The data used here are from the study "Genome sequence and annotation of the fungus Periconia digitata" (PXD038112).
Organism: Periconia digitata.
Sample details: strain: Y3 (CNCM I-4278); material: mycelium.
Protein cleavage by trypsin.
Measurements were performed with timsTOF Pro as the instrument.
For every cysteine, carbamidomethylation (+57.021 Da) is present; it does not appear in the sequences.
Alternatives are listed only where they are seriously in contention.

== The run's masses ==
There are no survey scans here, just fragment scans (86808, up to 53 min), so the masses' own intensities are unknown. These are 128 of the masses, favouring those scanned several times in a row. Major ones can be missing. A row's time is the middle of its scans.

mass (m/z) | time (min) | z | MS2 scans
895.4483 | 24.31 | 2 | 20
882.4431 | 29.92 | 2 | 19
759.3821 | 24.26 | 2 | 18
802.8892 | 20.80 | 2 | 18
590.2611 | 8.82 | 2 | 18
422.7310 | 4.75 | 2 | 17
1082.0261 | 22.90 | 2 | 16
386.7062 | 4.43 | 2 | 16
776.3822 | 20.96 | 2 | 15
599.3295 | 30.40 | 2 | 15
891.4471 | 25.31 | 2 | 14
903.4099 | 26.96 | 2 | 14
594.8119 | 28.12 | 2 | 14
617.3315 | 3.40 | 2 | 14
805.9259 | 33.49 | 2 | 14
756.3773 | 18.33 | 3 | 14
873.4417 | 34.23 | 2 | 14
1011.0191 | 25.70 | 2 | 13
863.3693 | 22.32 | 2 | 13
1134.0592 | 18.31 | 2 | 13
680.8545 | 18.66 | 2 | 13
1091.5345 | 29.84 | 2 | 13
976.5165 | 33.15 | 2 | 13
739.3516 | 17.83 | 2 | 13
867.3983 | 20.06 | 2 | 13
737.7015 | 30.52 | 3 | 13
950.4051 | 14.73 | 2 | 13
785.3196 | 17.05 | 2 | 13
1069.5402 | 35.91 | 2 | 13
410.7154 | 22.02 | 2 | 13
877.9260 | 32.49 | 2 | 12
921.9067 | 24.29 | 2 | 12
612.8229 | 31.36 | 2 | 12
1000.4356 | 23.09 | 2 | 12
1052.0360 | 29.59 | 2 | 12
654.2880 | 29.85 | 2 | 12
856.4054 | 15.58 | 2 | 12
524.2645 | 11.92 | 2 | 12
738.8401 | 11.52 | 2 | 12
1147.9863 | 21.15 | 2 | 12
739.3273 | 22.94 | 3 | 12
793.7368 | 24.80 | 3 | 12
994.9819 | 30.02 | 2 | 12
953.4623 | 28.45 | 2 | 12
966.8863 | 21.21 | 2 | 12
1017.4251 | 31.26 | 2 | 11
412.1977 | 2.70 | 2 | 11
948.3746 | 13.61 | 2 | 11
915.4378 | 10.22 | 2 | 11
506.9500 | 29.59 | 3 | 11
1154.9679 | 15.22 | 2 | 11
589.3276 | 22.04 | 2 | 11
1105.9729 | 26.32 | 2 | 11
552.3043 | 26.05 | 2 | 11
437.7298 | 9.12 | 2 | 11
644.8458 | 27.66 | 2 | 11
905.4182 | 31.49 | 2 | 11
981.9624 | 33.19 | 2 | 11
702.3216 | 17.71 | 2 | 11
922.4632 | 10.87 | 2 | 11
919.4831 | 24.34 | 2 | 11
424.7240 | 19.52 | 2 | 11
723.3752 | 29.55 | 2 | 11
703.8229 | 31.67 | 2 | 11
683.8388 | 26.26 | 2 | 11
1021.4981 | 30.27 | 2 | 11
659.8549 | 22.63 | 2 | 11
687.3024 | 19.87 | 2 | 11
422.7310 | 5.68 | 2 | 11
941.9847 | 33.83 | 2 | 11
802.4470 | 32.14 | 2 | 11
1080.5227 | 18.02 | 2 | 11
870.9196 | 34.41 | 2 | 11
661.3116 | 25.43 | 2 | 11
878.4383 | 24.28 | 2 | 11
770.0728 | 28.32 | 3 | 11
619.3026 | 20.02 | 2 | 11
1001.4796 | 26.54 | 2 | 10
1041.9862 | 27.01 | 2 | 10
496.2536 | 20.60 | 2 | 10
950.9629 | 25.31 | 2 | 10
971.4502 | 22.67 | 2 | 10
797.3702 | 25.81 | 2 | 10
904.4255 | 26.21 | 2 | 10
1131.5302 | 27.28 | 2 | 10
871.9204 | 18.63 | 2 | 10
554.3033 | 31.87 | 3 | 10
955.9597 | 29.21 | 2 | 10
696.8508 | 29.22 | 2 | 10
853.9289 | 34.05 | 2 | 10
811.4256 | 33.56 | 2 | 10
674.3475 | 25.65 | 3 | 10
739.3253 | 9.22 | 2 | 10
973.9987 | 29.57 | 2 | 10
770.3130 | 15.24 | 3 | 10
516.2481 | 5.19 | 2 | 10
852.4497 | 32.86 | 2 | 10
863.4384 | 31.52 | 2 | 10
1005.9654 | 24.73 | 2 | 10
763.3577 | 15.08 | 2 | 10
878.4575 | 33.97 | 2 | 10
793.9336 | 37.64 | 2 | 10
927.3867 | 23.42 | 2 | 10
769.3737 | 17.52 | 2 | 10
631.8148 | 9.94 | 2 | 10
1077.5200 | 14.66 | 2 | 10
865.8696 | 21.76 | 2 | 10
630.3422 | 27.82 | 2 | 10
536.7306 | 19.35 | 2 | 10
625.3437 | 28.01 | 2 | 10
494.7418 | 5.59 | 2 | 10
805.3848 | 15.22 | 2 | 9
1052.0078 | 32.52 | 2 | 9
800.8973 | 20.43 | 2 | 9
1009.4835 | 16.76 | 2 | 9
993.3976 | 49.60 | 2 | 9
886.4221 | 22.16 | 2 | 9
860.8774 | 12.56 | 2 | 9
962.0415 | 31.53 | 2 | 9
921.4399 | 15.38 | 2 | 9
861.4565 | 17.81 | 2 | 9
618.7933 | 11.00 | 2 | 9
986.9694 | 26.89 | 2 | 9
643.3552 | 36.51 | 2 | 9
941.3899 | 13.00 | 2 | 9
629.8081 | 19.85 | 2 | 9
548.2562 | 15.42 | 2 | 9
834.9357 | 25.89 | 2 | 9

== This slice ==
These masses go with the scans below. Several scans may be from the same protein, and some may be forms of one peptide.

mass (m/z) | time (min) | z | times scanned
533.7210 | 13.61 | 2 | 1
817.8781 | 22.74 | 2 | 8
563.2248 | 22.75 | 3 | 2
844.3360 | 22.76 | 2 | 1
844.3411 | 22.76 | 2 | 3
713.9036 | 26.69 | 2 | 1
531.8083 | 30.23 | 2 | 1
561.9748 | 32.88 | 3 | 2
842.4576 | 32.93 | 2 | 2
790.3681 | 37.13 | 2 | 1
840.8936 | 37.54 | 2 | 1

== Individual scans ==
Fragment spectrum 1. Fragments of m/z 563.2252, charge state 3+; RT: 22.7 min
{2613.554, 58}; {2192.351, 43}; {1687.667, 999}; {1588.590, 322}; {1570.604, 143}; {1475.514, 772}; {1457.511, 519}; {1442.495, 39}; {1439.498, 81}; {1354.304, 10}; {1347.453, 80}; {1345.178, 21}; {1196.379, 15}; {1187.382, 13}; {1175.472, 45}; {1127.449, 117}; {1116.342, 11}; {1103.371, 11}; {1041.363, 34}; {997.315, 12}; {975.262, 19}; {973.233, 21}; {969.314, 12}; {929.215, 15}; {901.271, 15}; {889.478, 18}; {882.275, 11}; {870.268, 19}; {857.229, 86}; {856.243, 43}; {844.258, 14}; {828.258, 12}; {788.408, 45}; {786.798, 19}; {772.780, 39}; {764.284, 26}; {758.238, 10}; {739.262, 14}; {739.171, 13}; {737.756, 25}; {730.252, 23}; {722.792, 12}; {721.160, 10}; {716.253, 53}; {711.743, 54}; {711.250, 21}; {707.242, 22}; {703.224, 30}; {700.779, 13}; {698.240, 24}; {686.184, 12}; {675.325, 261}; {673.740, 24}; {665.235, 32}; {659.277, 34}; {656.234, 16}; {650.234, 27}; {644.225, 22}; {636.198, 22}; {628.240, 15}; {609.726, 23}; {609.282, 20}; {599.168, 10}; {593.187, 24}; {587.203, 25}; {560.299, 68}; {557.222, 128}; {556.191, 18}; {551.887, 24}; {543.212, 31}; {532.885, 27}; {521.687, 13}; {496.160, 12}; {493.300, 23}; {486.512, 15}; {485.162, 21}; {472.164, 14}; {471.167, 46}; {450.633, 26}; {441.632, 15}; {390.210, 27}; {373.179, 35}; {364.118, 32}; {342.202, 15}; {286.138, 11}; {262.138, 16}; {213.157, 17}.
Marked peaks: 213.157 b2; 262.138 y2; 286.138 int. IDG; 342.202 b3; 557.222 parent-H2O^3+; 560.299 y5; 665.235 y11-NH3^2+; 673.740 y11^2+; 675.325 y6; 788.408 y7; 1457.511 y12-H2O; 1475.514 y12; 1570.604 y13-H2O; 1588.590 y13; 1687.667 parent
Matches:
* VIEECDTIDGIQDK with an iron(III) ion in place of three protons (+52.911 Da) (unlocalised), 90%
Source protein: Carboxylic ester hydrolase (PDIGIT_LOCUS9791, A0A9W4UKR8)

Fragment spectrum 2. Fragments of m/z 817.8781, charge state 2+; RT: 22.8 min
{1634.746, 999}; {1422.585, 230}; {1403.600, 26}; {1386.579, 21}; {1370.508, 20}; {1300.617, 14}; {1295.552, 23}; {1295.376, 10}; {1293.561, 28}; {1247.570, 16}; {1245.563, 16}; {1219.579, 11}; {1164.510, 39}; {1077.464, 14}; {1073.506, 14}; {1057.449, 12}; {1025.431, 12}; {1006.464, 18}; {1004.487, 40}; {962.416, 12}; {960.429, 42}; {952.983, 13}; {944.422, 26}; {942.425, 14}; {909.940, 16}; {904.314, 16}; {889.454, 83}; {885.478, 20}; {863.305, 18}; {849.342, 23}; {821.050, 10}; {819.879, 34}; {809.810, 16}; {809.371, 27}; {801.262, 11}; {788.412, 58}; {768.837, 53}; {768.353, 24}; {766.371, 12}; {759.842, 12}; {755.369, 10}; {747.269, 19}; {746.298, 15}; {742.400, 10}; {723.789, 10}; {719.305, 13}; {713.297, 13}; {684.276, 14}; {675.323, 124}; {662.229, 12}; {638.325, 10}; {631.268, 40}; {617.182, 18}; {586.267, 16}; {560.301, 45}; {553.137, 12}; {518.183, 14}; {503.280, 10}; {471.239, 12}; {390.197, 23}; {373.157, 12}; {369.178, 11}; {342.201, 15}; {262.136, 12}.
Against scan 1, the neutral mass is about 52.91 Da lighter. The peaks in common include scan 1's b3, y2, y5, y6 and y7. Moved by the same mass: that scan's y12 to 1422.585.
Marked peaks: 262.136 y2; 342.201 b3; 390.197 y3; 471.239 b4; 503.280 y4; 560.301 y5; 631.268 b5; 675.323 y6; 746.298 b6; 759.842 y13-NH3^2+; 768.353 y13^2+; 788.412 y7; 809.371 parent-NH3^2+; 889.454 y8; 942.425 b8-H2O; 960.429 b8; 1004.487 y9; 1057.449 b9-H2O; 1164.510 y10; 1245.563 b11; 1293.561 y11; 1422.585 y12; 1634.746 parent
Matches:
* VIEECDTIDGIQDK, 99%
Source protein: Carboxylic ester hydrolase (PDIGIT_LOCUS9791, A0A9W4UKR8)

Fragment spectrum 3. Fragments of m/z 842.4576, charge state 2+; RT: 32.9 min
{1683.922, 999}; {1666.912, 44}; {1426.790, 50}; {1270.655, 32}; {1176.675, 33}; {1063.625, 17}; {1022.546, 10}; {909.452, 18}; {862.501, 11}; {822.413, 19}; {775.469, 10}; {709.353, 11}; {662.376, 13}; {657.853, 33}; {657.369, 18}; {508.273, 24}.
Marked peaks: 508.273 b4; 657.369 y12^2+; 662.376 y6; 709.353 b6; 775.469 y7; 822.413 b7; 862.501 y8; 909.452 b8; 1022.546 b9; 1176.675 y11; 1270.655 b11; 1426.790 y13; 1683.922 parent
Matches:
* AWLHNSISLFTPVAK, 99%
Source protein: Carboxylic ester hydrolase (PDIGIT_LOCUS9791, A0A9W4UKR8)

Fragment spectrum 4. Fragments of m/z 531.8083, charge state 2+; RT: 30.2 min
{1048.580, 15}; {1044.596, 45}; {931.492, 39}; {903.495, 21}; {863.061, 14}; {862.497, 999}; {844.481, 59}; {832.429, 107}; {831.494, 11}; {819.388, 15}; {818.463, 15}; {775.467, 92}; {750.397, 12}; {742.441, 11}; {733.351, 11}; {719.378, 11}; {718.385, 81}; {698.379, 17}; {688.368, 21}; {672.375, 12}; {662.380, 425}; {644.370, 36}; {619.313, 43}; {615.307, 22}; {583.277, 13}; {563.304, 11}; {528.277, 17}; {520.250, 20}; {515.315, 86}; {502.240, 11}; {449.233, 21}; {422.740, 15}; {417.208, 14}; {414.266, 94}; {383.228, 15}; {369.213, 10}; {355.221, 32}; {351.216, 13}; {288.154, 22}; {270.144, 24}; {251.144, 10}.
Relative to scan 3, this peptide measures about 621.30 Da lighter. Shared peaks include scan 3's y6, y7 and y8. Moved by the same mass: scan 3's b8 to 288.154 (b3 here).
Marked peaks: 270.144 b3-H2O; 288.154 b3; 369.213 int. TPVA; 383.228 b4-H2O; 414.266 y4; 449.233 int. SLFT; 515.315 y5; 644.370 y6-H2O; 662.380 y6; 775.467 y7; 844.481 y8-H2O; 862.497 y8
Matches:
* SISLFTPVAK, 99%
Source protein: Carboxylic ester hydrolase (PDIGIT_LOCUS9791, A0A9W4UKR8)

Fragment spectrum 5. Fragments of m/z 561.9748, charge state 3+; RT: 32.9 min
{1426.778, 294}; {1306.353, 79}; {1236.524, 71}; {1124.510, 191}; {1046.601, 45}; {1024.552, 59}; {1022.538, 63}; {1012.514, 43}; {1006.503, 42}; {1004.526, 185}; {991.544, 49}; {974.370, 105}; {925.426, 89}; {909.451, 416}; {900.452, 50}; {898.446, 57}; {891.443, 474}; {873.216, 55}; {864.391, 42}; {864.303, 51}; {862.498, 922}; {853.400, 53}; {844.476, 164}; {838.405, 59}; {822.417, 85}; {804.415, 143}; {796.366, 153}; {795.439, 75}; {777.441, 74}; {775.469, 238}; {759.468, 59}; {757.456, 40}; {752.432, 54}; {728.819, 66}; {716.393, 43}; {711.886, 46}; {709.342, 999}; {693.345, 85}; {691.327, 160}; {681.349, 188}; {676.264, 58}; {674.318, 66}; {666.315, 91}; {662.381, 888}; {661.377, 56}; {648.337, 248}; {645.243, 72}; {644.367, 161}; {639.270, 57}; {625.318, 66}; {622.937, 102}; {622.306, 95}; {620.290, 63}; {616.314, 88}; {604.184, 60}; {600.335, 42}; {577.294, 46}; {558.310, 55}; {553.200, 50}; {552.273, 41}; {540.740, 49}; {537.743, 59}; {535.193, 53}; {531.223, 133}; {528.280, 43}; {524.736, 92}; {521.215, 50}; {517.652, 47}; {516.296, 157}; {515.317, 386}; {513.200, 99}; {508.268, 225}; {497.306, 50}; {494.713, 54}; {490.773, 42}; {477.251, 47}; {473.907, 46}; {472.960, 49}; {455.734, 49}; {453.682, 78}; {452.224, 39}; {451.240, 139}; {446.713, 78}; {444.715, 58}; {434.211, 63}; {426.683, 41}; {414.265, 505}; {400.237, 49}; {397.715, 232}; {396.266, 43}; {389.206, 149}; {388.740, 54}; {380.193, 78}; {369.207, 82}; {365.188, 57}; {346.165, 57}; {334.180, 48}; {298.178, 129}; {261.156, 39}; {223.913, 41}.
Same neutral mass as scan 3, at another charge and at about the same time. The peaks in common include scan 3's b6, b7, b8, b9, y6, y7, y8 and y13.
Marked peaks: 261.156 int. LF; 346.165 b6-H2O^2+; 365.188 int. LHN; 414.265 y4; 446.713 b8-NH3^2+; 452.224 int. LHNS; 497.306 y5-H2O; 508.268 b4; 515.317 y5; 622.306 b5; 644.367 y6-H2O; 662.381 y6; 691.327 b6-H2O; 709.342 b6; 757.456 y7-H2O; 775.469 y7; 804.415 b7-H2O; 822.417 b7; 844.476 y8-H2O; 862.498 y8; 891.443 b8-H2O; 909.451 b8; 1004.526 b9-H2O; 1022.538 b9; 1426.778 y13
Matches:
* AWLHNSISLFTPVAK, 99%
Source protein: Carboxylic ester hydrolase (PDIGIT_LOCUS9791, A0A9W4UKR8)

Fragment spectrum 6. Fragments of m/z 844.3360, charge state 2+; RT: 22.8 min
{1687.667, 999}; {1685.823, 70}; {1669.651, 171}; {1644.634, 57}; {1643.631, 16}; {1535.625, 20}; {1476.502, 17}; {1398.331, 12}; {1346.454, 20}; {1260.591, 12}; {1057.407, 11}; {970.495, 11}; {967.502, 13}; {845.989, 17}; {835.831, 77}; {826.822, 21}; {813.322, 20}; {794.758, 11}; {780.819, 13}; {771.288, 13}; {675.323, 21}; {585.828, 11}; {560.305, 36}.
Marked peaks: 560.305 y5; 675.323 y6; 835.831 parent-NH3^2+; 1057.407 y9; 1346.454 y11; 1687.667 parent
Matches:
* VIEECDTIDGIQDK plus an iron(III) ion in place of three protons (+52.911 Da), site not determined, 40%
* something else, 60%
Source protein: Carboxylic ester hydrolase (PDIGIT_LOCUS9791, A0A9W4UKR8), if the peptide is right

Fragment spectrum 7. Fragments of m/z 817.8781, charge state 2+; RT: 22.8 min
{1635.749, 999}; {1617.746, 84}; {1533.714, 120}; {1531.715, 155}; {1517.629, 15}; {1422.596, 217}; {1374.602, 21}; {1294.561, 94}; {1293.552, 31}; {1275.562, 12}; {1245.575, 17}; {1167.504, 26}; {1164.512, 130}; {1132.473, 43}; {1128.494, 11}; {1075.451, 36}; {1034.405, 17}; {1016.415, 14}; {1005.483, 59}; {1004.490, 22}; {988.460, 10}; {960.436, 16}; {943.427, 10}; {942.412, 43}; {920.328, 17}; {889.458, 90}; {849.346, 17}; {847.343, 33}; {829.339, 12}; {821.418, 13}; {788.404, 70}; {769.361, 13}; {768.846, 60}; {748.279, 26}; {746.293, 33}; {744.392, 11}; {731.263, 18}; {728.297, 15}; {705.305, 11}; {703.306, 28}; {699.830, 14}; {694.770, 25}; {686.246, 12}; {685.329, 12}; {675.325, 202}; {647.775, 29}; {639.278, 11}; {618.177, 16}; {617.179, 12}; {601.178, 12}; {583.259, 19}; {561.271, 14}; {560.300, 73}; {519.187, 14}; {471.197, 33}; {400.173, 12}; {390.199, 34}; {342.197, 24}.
The same precursor as scan 2 and at about the same time. Recurring here: that scan's y5, y6, y7, y8, y9, y10, y11 and y12.
Marked peaks: 342.197 b3; 390.199 y3; 560.300 y5; 675.325 y6; 728.297 b6-H2O; 746.293 b6; 788.404 y7; 829.339 b7-H2O; 847.343 b7; 889.458 y8; 942.412 b8-H2O; 960.436 b8; 1004.490 y9; 1075.451 b9; 1132.473 b10; 1164.512 y10; 1245.575 b11; 1293.552 y11; 1422.596 y12
Matches:
* VIEECDTIDGIQDK, 99%
Source protein: Carboxylic ester hydrolase (PDIGIT_LOCUS9791, A0A9W4UKR8)

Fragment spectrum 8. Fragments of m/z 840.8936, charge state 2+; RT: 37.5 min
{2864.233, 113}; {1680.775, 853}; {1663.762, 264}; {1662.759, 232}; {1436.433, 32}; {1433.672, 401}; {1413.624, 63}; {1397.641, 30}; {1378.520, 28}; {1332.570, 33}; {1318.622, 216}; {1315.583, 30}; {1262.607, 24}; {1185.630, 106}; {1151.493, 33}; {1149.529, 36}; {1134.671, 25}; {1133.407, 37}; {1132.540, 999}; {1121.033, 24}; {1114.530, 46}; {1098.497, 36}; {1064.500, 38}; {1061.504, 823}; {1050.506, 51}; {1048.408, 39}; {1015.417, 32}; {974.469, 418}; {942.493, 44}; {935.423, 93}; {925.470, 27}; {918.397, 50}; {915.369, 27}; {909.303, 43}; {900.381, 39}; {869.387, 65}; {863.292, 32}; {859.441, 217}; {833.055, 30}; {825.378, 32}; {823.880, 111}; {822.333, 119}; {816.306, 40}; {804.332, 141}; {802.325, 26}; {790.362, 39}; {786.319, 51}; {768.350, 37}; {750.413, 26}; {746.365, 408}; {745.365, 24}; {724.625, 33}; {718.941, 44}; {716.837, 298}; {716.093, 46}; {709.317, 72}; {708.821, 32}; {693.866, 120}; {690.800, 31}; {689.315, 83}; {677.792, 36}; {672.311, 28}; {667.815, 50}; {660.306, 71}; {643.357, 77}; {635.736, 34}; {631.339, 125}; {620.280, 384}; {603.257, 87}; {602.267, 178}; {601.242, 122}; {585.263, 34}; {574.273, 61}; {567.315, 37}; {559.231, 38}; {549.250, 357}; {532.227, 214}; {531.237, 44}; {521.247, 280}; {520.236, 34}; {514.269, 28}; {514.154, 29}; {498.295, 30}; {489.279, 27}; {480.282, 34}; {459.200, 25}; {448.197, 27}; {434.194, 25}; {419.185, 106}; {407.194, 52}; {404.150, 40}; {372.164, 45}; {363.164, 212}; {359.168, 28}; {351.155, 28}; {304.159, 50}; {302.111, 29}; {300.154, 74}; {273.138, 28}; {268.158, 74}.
Marked peaks: 304.159 y2; 363.164 b3; 372.164 int. NWA; 419.185 y3; 448.197 int. FNW; 514.269 y4-H2O; 521.247 a4; 531.237 b4-H2O; 549.250 b4; 602.267 b5-H2O; 603.257 b5-NH3; 620.280 b5; 631.339 y5; 716.837 y12^2+; 746.365 y6; 790.362 y13^2+; 804.332 b7-H2O; 822.333 b7; 859.441 y7; 918.397 b8-NH3; 935.423 b8; 974.469 y8; 1061.504 y9; 1114.530 y10-H2O; 1132.540 y10; 1149.529 b10; 1262.607 b11; 1318.622 y11; 1680.775 parent
Matches:
* TFNWASDIDVLDER, 99%
Source protein: Carboxylic ester hydrolase (PDIGIT_LOCUS9791, A0A9W4UKR8)

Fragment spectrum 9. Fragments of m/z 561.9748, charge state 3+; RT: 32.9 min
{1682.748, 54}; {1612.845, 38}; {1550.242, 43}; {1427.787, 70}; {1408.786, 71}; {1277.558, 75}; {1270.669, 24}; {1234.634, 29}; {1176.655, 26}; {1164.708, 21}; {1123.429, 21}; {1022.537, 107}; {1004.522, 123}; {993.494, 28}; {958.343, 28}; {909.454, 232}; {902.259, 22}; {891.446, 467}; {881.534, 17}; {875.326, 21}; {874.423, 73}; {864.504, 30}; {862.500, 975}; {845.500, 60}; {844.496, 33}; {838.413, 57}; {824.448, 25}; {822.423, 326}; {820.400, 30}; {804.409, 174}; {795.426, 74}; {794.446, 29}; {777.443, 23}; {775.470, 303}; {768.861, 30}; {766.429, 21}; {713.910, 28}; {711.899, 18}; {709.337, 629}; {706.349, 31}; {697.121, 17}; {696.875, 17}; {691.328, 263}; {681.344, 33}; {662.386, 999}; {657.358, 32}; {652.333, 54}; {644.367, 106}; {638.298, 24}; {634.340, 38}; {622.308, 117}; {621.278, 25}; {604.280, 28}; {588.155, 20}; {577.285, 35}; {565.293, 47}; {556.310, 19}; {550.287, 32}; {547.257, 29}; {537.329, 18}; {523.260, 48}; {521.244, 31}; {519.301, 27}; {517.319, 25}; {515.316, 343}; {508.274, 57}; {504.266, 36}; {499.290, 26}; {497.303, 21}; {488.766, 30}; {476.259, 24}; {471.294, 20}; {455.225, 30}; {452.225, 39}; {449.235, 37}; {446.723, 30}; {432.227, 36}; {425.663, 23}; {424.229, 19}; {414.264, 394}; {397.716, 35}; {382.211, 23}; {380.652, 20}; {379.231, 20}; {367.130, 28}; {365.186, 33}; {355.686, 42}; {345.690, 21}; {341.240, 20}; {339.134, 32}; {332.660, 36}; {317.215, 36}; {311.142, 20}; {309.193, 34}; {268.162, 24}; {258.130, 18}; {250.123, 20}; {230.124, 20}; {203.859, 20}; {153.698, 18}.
Same precursor as scan 5 and at about the same time. The peaks in common include that scan's b7, b8, b9, y4, y5, y6, y7 and y8.
Marked peaks: 268.162 int. PVA; 317.215 y3; 379.231 y7-H2O^2+; 414.264 y4; 446.723 b8-NH3^2+; 449.235 int. SLFT; 452.225 int. LHNS; 455.225 b8^2+; 497.303 y5-H2O; 515.316 y5; 556.310 parent-NH3^3+; 622.308 b5; 644.367 y6-H2O; 657.358 y12^2+; 662.386 y6; 681.344 a6; 691.328 b6-H2O; 709.337 b6; 713.910 y13^2+; 775.470 y7; 804.409 b7-H2O; 822.423 b7; 844.496 y8-H2O; 862.500 y8; 891.446 b8-H2O; 909.454 b8; 1004.522 b9-H2O; 1022.537 b9; 1176.655 y11; 1270.669 b11; 1408.786 y13-H2O
Matches:
* AWLHNSISLFTPVAK, 99%
Source protein: Carboxylic ester hydrolase (PDIGIT_LOCUS9791, A0A9W4UKR8)

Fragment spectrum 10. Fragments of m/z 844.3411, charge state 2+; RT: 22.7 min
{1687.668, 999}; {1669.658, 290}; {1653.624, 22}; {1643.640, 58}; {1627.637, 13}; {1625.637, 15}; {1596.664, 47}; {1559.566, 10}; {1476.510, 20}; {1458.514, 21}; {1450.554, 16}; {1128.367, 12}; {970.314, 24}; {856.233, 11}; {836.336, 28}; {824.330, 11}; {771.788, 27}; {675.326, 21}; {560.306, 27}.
Marked peaks: 560.306 y5; 675.326 y6; 1128.367 b9; 1458.514 y12-NH3; 1687.668 parent
Matches:
* VIEECDTIDGIQDK + an iron(III) ion in place of three protons (+52.911 Da) (site open), 40%
* something else, 60%
Source protein: Carboxylic ester hydrolase (PDIGIT_LOCUS9791, A0A9W4UKR8), if the peptide is right

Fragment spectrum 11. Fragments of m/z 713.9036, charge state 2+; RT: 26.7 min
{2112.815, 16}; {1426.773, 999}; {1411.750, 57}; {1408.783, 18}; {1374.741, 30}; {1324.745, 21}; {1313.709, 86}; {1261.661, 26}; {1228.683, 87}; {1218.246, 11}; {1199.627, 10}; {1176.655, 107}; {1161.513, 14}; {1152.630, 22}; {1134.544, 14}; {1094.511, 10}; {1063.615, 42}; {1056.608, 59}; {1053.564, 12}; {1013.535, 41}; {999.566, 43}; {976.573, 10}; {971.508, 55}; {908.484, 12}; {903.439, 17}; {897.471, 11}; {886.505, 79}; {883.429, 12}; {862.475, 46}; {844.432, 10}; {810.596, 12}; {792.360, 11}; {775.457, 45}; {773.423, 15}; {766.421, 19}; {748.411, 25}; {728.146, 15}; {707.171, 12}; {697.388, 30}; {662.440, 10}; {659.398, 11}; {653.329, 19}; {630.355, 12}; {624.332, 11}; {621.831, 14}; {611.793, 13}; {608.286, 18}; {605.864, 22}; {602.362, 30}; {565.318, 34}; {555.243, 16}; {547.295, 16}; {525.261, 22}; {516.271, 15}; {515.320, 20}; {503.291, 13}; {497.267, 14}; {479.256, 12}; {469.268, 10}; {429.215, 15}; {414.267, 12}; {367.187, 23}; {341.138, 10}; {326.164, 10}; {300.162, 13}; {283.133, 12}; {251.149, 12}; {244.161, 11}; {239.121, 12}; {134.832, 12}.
Against scan 3, the neutral mass is about 257.11 Da lighter. Recurring here: scan 3's y7 and y11. Moved by the same mass: scan 3's b7 to 565.318 (b5 here), b11 to 1013.535 (b9 here).
Marked peaks: 251.149 b2; 414.267 y4; 515.320 y5; 547.295 b5-H2O; 565.318 b5; 775.457 y7; 1013.535 b9; 1176.655 y11; 1313.709 y12
Matches:
* LHNSISLFTPVAK, 98%
Source protein: Carboxylic ester hydrolase (PDIGIT_LOCUS9791, A0A9W4UKR8)

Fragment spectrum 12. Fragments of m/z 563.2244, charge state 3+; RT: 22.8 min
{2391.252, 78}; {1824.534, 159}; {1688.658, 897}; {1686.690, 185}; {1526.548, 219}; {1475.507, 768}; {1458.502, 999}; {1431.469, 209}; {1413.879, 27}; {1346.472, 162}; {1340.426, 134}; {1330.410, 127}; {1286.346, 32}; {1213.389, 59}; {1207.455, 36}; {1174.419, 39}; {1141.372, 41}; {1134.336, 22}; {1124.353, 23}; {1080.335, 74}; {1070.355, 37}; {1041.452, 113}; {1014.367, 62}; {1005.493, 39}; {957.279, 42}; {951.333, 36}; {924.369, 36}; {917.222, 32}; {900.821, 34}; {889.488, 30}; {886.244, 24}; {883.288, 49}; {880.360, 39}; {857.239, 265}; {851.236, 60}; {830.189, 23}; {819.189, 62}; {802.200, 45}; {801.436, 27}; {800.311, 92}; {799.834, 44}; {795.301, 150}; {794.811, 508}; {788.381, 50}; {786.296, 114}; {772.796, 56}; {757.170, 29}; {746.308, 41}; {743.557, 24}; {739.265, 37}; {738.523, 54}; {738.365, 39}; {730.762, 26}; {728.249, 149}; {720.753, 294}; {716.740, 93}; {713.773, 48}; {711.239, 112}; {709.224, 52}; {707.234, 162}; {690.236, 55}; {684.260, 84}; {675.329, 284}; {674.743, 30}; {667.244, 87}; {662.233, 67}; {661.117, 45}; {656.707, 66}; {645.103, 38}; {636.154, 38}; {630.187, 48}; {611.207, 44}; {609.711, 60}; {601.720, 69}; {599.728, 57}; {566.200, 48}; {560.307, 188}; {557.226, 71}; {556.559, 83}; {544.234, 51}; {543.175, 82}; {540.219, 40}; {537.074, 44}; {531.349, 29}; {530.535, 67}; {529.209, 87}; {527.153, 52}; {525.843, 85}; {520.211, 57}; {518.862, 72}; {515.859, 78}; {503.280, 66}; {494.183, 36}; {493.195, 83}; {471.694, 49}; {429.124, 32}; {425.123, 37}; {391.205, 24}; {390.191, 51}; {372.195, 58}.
Compared with scan 2, the neutral mass is about 52.91 Da heavier. Recurring here: that scan's b6, y4 and y5. Moved by the same mass, divided by the ion's charge: that scan's y6 to 728.249, y11 to 1346.472, y12 to 1475.507, y13^2+ to 794.811.
Marked peaks: 372.195 y3-H2O; 471.694 y8^2+; 503.280 y4; 520.211 y9-H2O^2+; 529.209 y9^2+; 557.226 parent-H2O^3+; 560.307 y5; 728.249 y6; 746.308 b6; 786.296 y13-NH3^2+; 794.811 y13^2+; 924.369 y8-H2O; 1346.472 y11; 1458.502 y12-NH3; 1475.507 y12
Matches:
* VIEECDTIDGIQDK + an iron(III) ion in place of three protons (+52.911 Da) (site open), 90%
Source protein: Carboxylic ester hydrolase (PDIGIT_LOCUS9791, A0A9W4UKR8)

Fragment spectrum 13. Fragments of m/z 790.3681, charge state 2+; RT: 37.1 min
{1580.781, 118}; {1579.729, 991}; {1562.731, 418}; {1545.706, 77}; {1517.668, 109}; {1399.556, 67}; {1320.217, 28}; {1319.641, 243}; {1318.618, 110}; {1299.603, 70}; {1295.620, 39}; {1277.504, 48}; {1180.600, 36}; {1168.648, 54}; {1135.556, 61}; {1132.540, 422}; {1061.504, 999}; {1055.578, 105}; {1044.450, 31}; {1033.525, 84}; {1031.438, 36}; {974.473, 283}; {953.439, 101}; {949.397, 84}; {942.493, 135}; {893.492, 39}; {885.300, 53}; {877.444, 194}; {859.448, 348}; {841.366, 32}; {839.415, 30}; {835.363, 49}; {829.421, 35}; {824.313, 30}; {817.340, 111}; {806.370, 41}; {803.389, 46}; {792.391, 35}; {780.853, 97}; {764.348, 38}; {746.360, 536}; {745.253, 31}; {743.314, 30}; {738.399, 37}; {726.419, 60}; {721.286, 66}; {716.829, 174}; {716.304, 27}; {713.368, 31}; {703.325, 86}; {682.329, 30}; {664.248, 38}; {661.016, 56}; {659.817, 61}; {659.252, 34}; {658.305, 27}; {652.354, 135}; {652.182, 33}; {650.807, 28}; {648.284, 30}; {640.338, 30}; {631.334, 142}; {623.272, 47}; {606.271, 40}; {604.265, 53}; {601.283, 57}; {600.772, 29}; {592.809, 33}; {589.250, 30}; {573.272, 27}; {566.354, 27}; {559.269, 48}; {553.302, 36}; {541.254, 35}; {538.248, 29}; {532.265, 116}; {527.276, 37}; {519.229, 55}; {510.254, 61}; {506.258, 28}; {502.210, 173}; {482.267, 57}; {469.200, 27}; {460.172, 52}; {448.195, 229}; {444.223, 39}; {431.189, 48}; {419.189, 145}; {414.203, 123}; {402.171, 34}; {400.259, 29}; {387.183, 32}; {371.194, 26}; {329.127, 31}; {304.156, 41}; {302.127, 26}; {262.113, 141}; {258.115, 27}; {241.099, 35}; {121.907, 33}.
Against scan 8, the neutral mass is about 101.05 Da lighter. Shared peaks include scan 8's y5, y6, y7, y8, y9, y10, y11 and y12^2+. Moved by the same mass: that scan's b3 to 262.113 (b2 here), b4 to 448.195 (b3 here), b5 to 519.229 (b4 here), b7 to 721.286 (b6 here).
Marked peaks: 262.113 b2; 304.156 y2; 387.183 int. ASDI; 419.189 y3; 448.195 b3; 502.210 b4-NH3; 519.229 b4; 532.265 y4; 589.250 b5-NH3; 606.271 b5; 631.334 y5; 650.807 y11-H2O^2+; 659.817 y11^2+; 716.829 y12^2+; 721.286 b6; 746.360 y6; 817.340 b7-NH3; 859.448 y7; 949.397 b8; 974.473 y8; 1031.438 b9-NH3; 1061.504 y9; 1132.540 y10; 1318.618 y11; 1579.729 parent
Matches:
* FNWASDIDVLDER, 99%
Source protein: Carboxylic ester hydrolase (PDIGIT_LOCUS9791, A0A9W4UKR8)

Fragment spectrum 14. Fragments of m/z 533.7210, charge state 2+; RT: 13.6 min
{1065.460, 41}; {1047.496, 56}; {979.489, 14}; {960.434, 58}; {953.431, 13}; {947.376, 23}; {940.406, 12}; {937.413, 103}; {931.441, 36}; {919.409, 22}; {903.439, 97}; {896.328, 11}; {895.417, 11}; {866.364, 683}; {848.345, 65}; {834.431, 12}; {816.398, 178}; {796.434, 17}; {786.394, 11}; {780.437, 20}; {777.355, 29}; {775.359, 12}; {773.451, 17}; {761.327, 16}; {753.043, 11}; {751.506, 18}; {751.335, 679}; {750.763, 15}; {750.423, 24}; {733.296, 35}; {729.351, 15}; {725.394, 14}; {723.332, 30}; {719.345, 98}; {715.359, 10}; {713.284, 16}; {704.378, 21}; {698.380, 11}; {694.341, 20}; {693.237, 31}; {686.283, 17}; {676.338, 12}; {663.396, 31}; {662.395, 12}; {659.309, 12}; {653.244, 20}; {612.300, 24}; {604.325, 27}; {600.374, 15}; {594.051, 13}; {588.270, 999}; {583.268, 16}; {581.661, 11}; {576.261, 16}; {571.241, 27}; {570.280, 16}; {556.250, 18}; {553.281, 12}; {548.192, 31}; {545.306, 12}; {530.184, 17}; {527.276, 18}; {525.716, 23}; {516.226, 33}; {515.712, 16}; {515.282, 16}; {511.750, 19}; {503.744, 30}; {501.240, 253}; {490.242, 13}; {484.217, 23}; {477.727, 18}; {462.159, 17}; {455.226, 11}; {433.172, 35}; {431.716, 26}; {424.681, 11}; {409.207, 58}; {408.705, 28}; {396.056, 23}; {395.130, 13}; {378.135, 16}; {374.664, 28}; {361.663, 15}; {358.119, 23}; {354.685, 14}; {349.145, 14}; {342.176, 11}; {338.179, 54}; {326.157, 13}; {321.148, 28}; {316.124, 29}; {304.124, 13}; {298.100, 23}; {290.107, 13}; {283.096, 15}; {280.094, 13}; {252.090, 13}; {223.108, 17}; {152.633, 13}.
Marked peaks: 298.100 b3-H2O; 321.148 y2-NH3; 338.179 y2; 424.681 y6-H2O^2+; 484.217 y3-NH3; 501.240 y3; 548.192 b5-H2O; 571.241 y4-NH3; 588.270 y4; 751.335 y5; 848.345 y6-H2O; 866.364 y6; 937.413 y7
Matches:
* EADYSYYR, 99%
Source protein: Carboxylic ester hydrolase (PDIGIT_LOCUS9791, A0A9W4UKR8)

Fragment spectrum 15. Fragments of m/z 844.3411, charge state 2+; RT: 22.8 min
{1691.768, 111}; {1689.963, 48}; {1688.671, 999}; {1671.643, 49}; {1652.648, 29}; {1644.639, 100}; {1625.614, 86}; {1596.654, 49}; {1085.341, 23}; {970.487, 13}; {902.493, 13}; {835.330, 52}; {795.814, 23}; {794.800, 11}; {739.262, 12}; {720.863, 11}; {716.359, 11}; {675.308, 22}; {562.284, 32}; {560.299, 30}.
Marked peaks: 560.299 y5; 794.800 y13^2+; 835.330 parent-H2O^2+
Matches:
* VIEECDTIDGIQDK and an iron(III) ion in place of three protons (+52.911 Da), position not fixed by the fragments, 40%
* something else, 60%
Source protein: Carboxylic ester hydrolase (PDIGIT_LOCUS9791, A0A9W4UKR8), if the peptide is right

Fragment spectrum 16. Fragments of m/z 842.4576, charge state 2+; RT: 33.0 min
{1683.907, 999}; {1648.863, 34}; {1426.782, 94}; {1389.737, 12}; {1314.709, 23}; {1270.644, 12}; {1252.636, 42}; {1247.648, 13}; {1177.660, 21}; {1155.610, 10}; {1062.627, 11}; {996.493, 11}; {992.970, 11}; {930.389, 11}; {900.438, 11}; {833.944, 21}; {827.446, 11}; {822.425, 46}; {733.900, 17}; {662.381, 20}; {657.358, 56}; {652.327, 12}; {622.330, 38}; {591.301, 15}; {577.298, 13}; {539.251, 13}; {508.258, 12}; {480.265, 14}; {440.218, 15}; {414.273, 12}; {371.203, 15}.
Same precursor as scan 3 and at about the same time. Shared peaks include scan 3's b7, b11, y6, y12^2+ and y13.
Marked peaks: 371.203 b3; 414.273 y4; 480.265 a4; 508.258 b4; 657.358 y12^2+; 662.381 y6; 733.900 b13^2+; 822.425 b7; 833.944 parent-NH3^2+; 1062.627 y10; 1252.636 b11-H2O; 1270.644 b11; 1426.782 y13; 1683.907 parent
Matches:
* AWLHNSISLFTPVAK, 99%
Source protein: Carboxylic ester hydrolase (PDIGIT_LOCUS9791, A0A9W4UKR8)

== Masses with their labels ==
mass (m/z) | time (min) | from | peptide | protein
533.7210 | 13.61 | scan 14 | EADYSYYR | Carboxylic ester hydrolase (A0A9W4UKR8)
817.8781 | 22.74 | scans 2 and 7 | VIEECDTIDGIQDK | Carboxylic ester hydrolase (A0A9W4UKR8)
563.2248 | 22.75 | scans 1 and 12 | VIEECDTIDGIQDK with an iron(III) ion in place of three protons (+52.911 Da) (unlocalised) | Carboxylic ester hydrolase (A0A9W4UKR8)
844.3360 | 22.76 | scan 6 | VIEECDTIDGIQDK and an iron(III) ion in place of three protons (+52.911 Da), position not fixed by the fragments (only a guess) | Carboxylic ester hydrolase (A0A9W4UKR8), if the peptide is right
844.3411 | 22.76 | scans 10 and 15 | VIEECDTIDGIQDK + an iron(III) ion in place of three protons (+52.911 Da) (site open) (only a guess) | Carboxylic ester hydrolase (A0A9W4UKR8), if the peptide is right
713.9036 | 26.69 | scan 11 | LHNSISLFTPVAK | Carboxylic ester hydrolase (A0A9W4UKR8)
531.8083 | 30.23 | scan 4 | SISLFTPVAK | Carboxylic ester hydrolase (A0A9W4UKR8)
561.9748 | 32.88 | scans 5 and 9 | AWLHNSISLFTPVAK | Carboxylic ester hydrolase (A0A9W4UKR8)
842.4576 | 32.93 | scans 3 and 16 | AWLHNSISLFTPVAK | Carboxylic ester hydrolase (A0A9W4UKR8)
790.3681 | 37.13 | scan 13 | FNWASDIDVLDER | Carboxylic ester hydrolase (A0A9W4UKR8)
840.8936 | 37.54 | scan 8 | TFNWASDIDVLDER | Carboxylic ester hydrolase (A0A9W4UKR8)

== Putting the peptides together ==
- Scans 1, 2, 3, 4, 5, 7, 8, 9, 11, 12, 13, 14 and 16: 7 peptides of Carboxylic ester hydrolase (PDIGIT_LOCUS9791, A0A9W4UKR8). These scans cover residues 158-172, 182-189, 254-267 and 365-378 of its 524 residues. Scans 6, 10 and 15 may belong here too.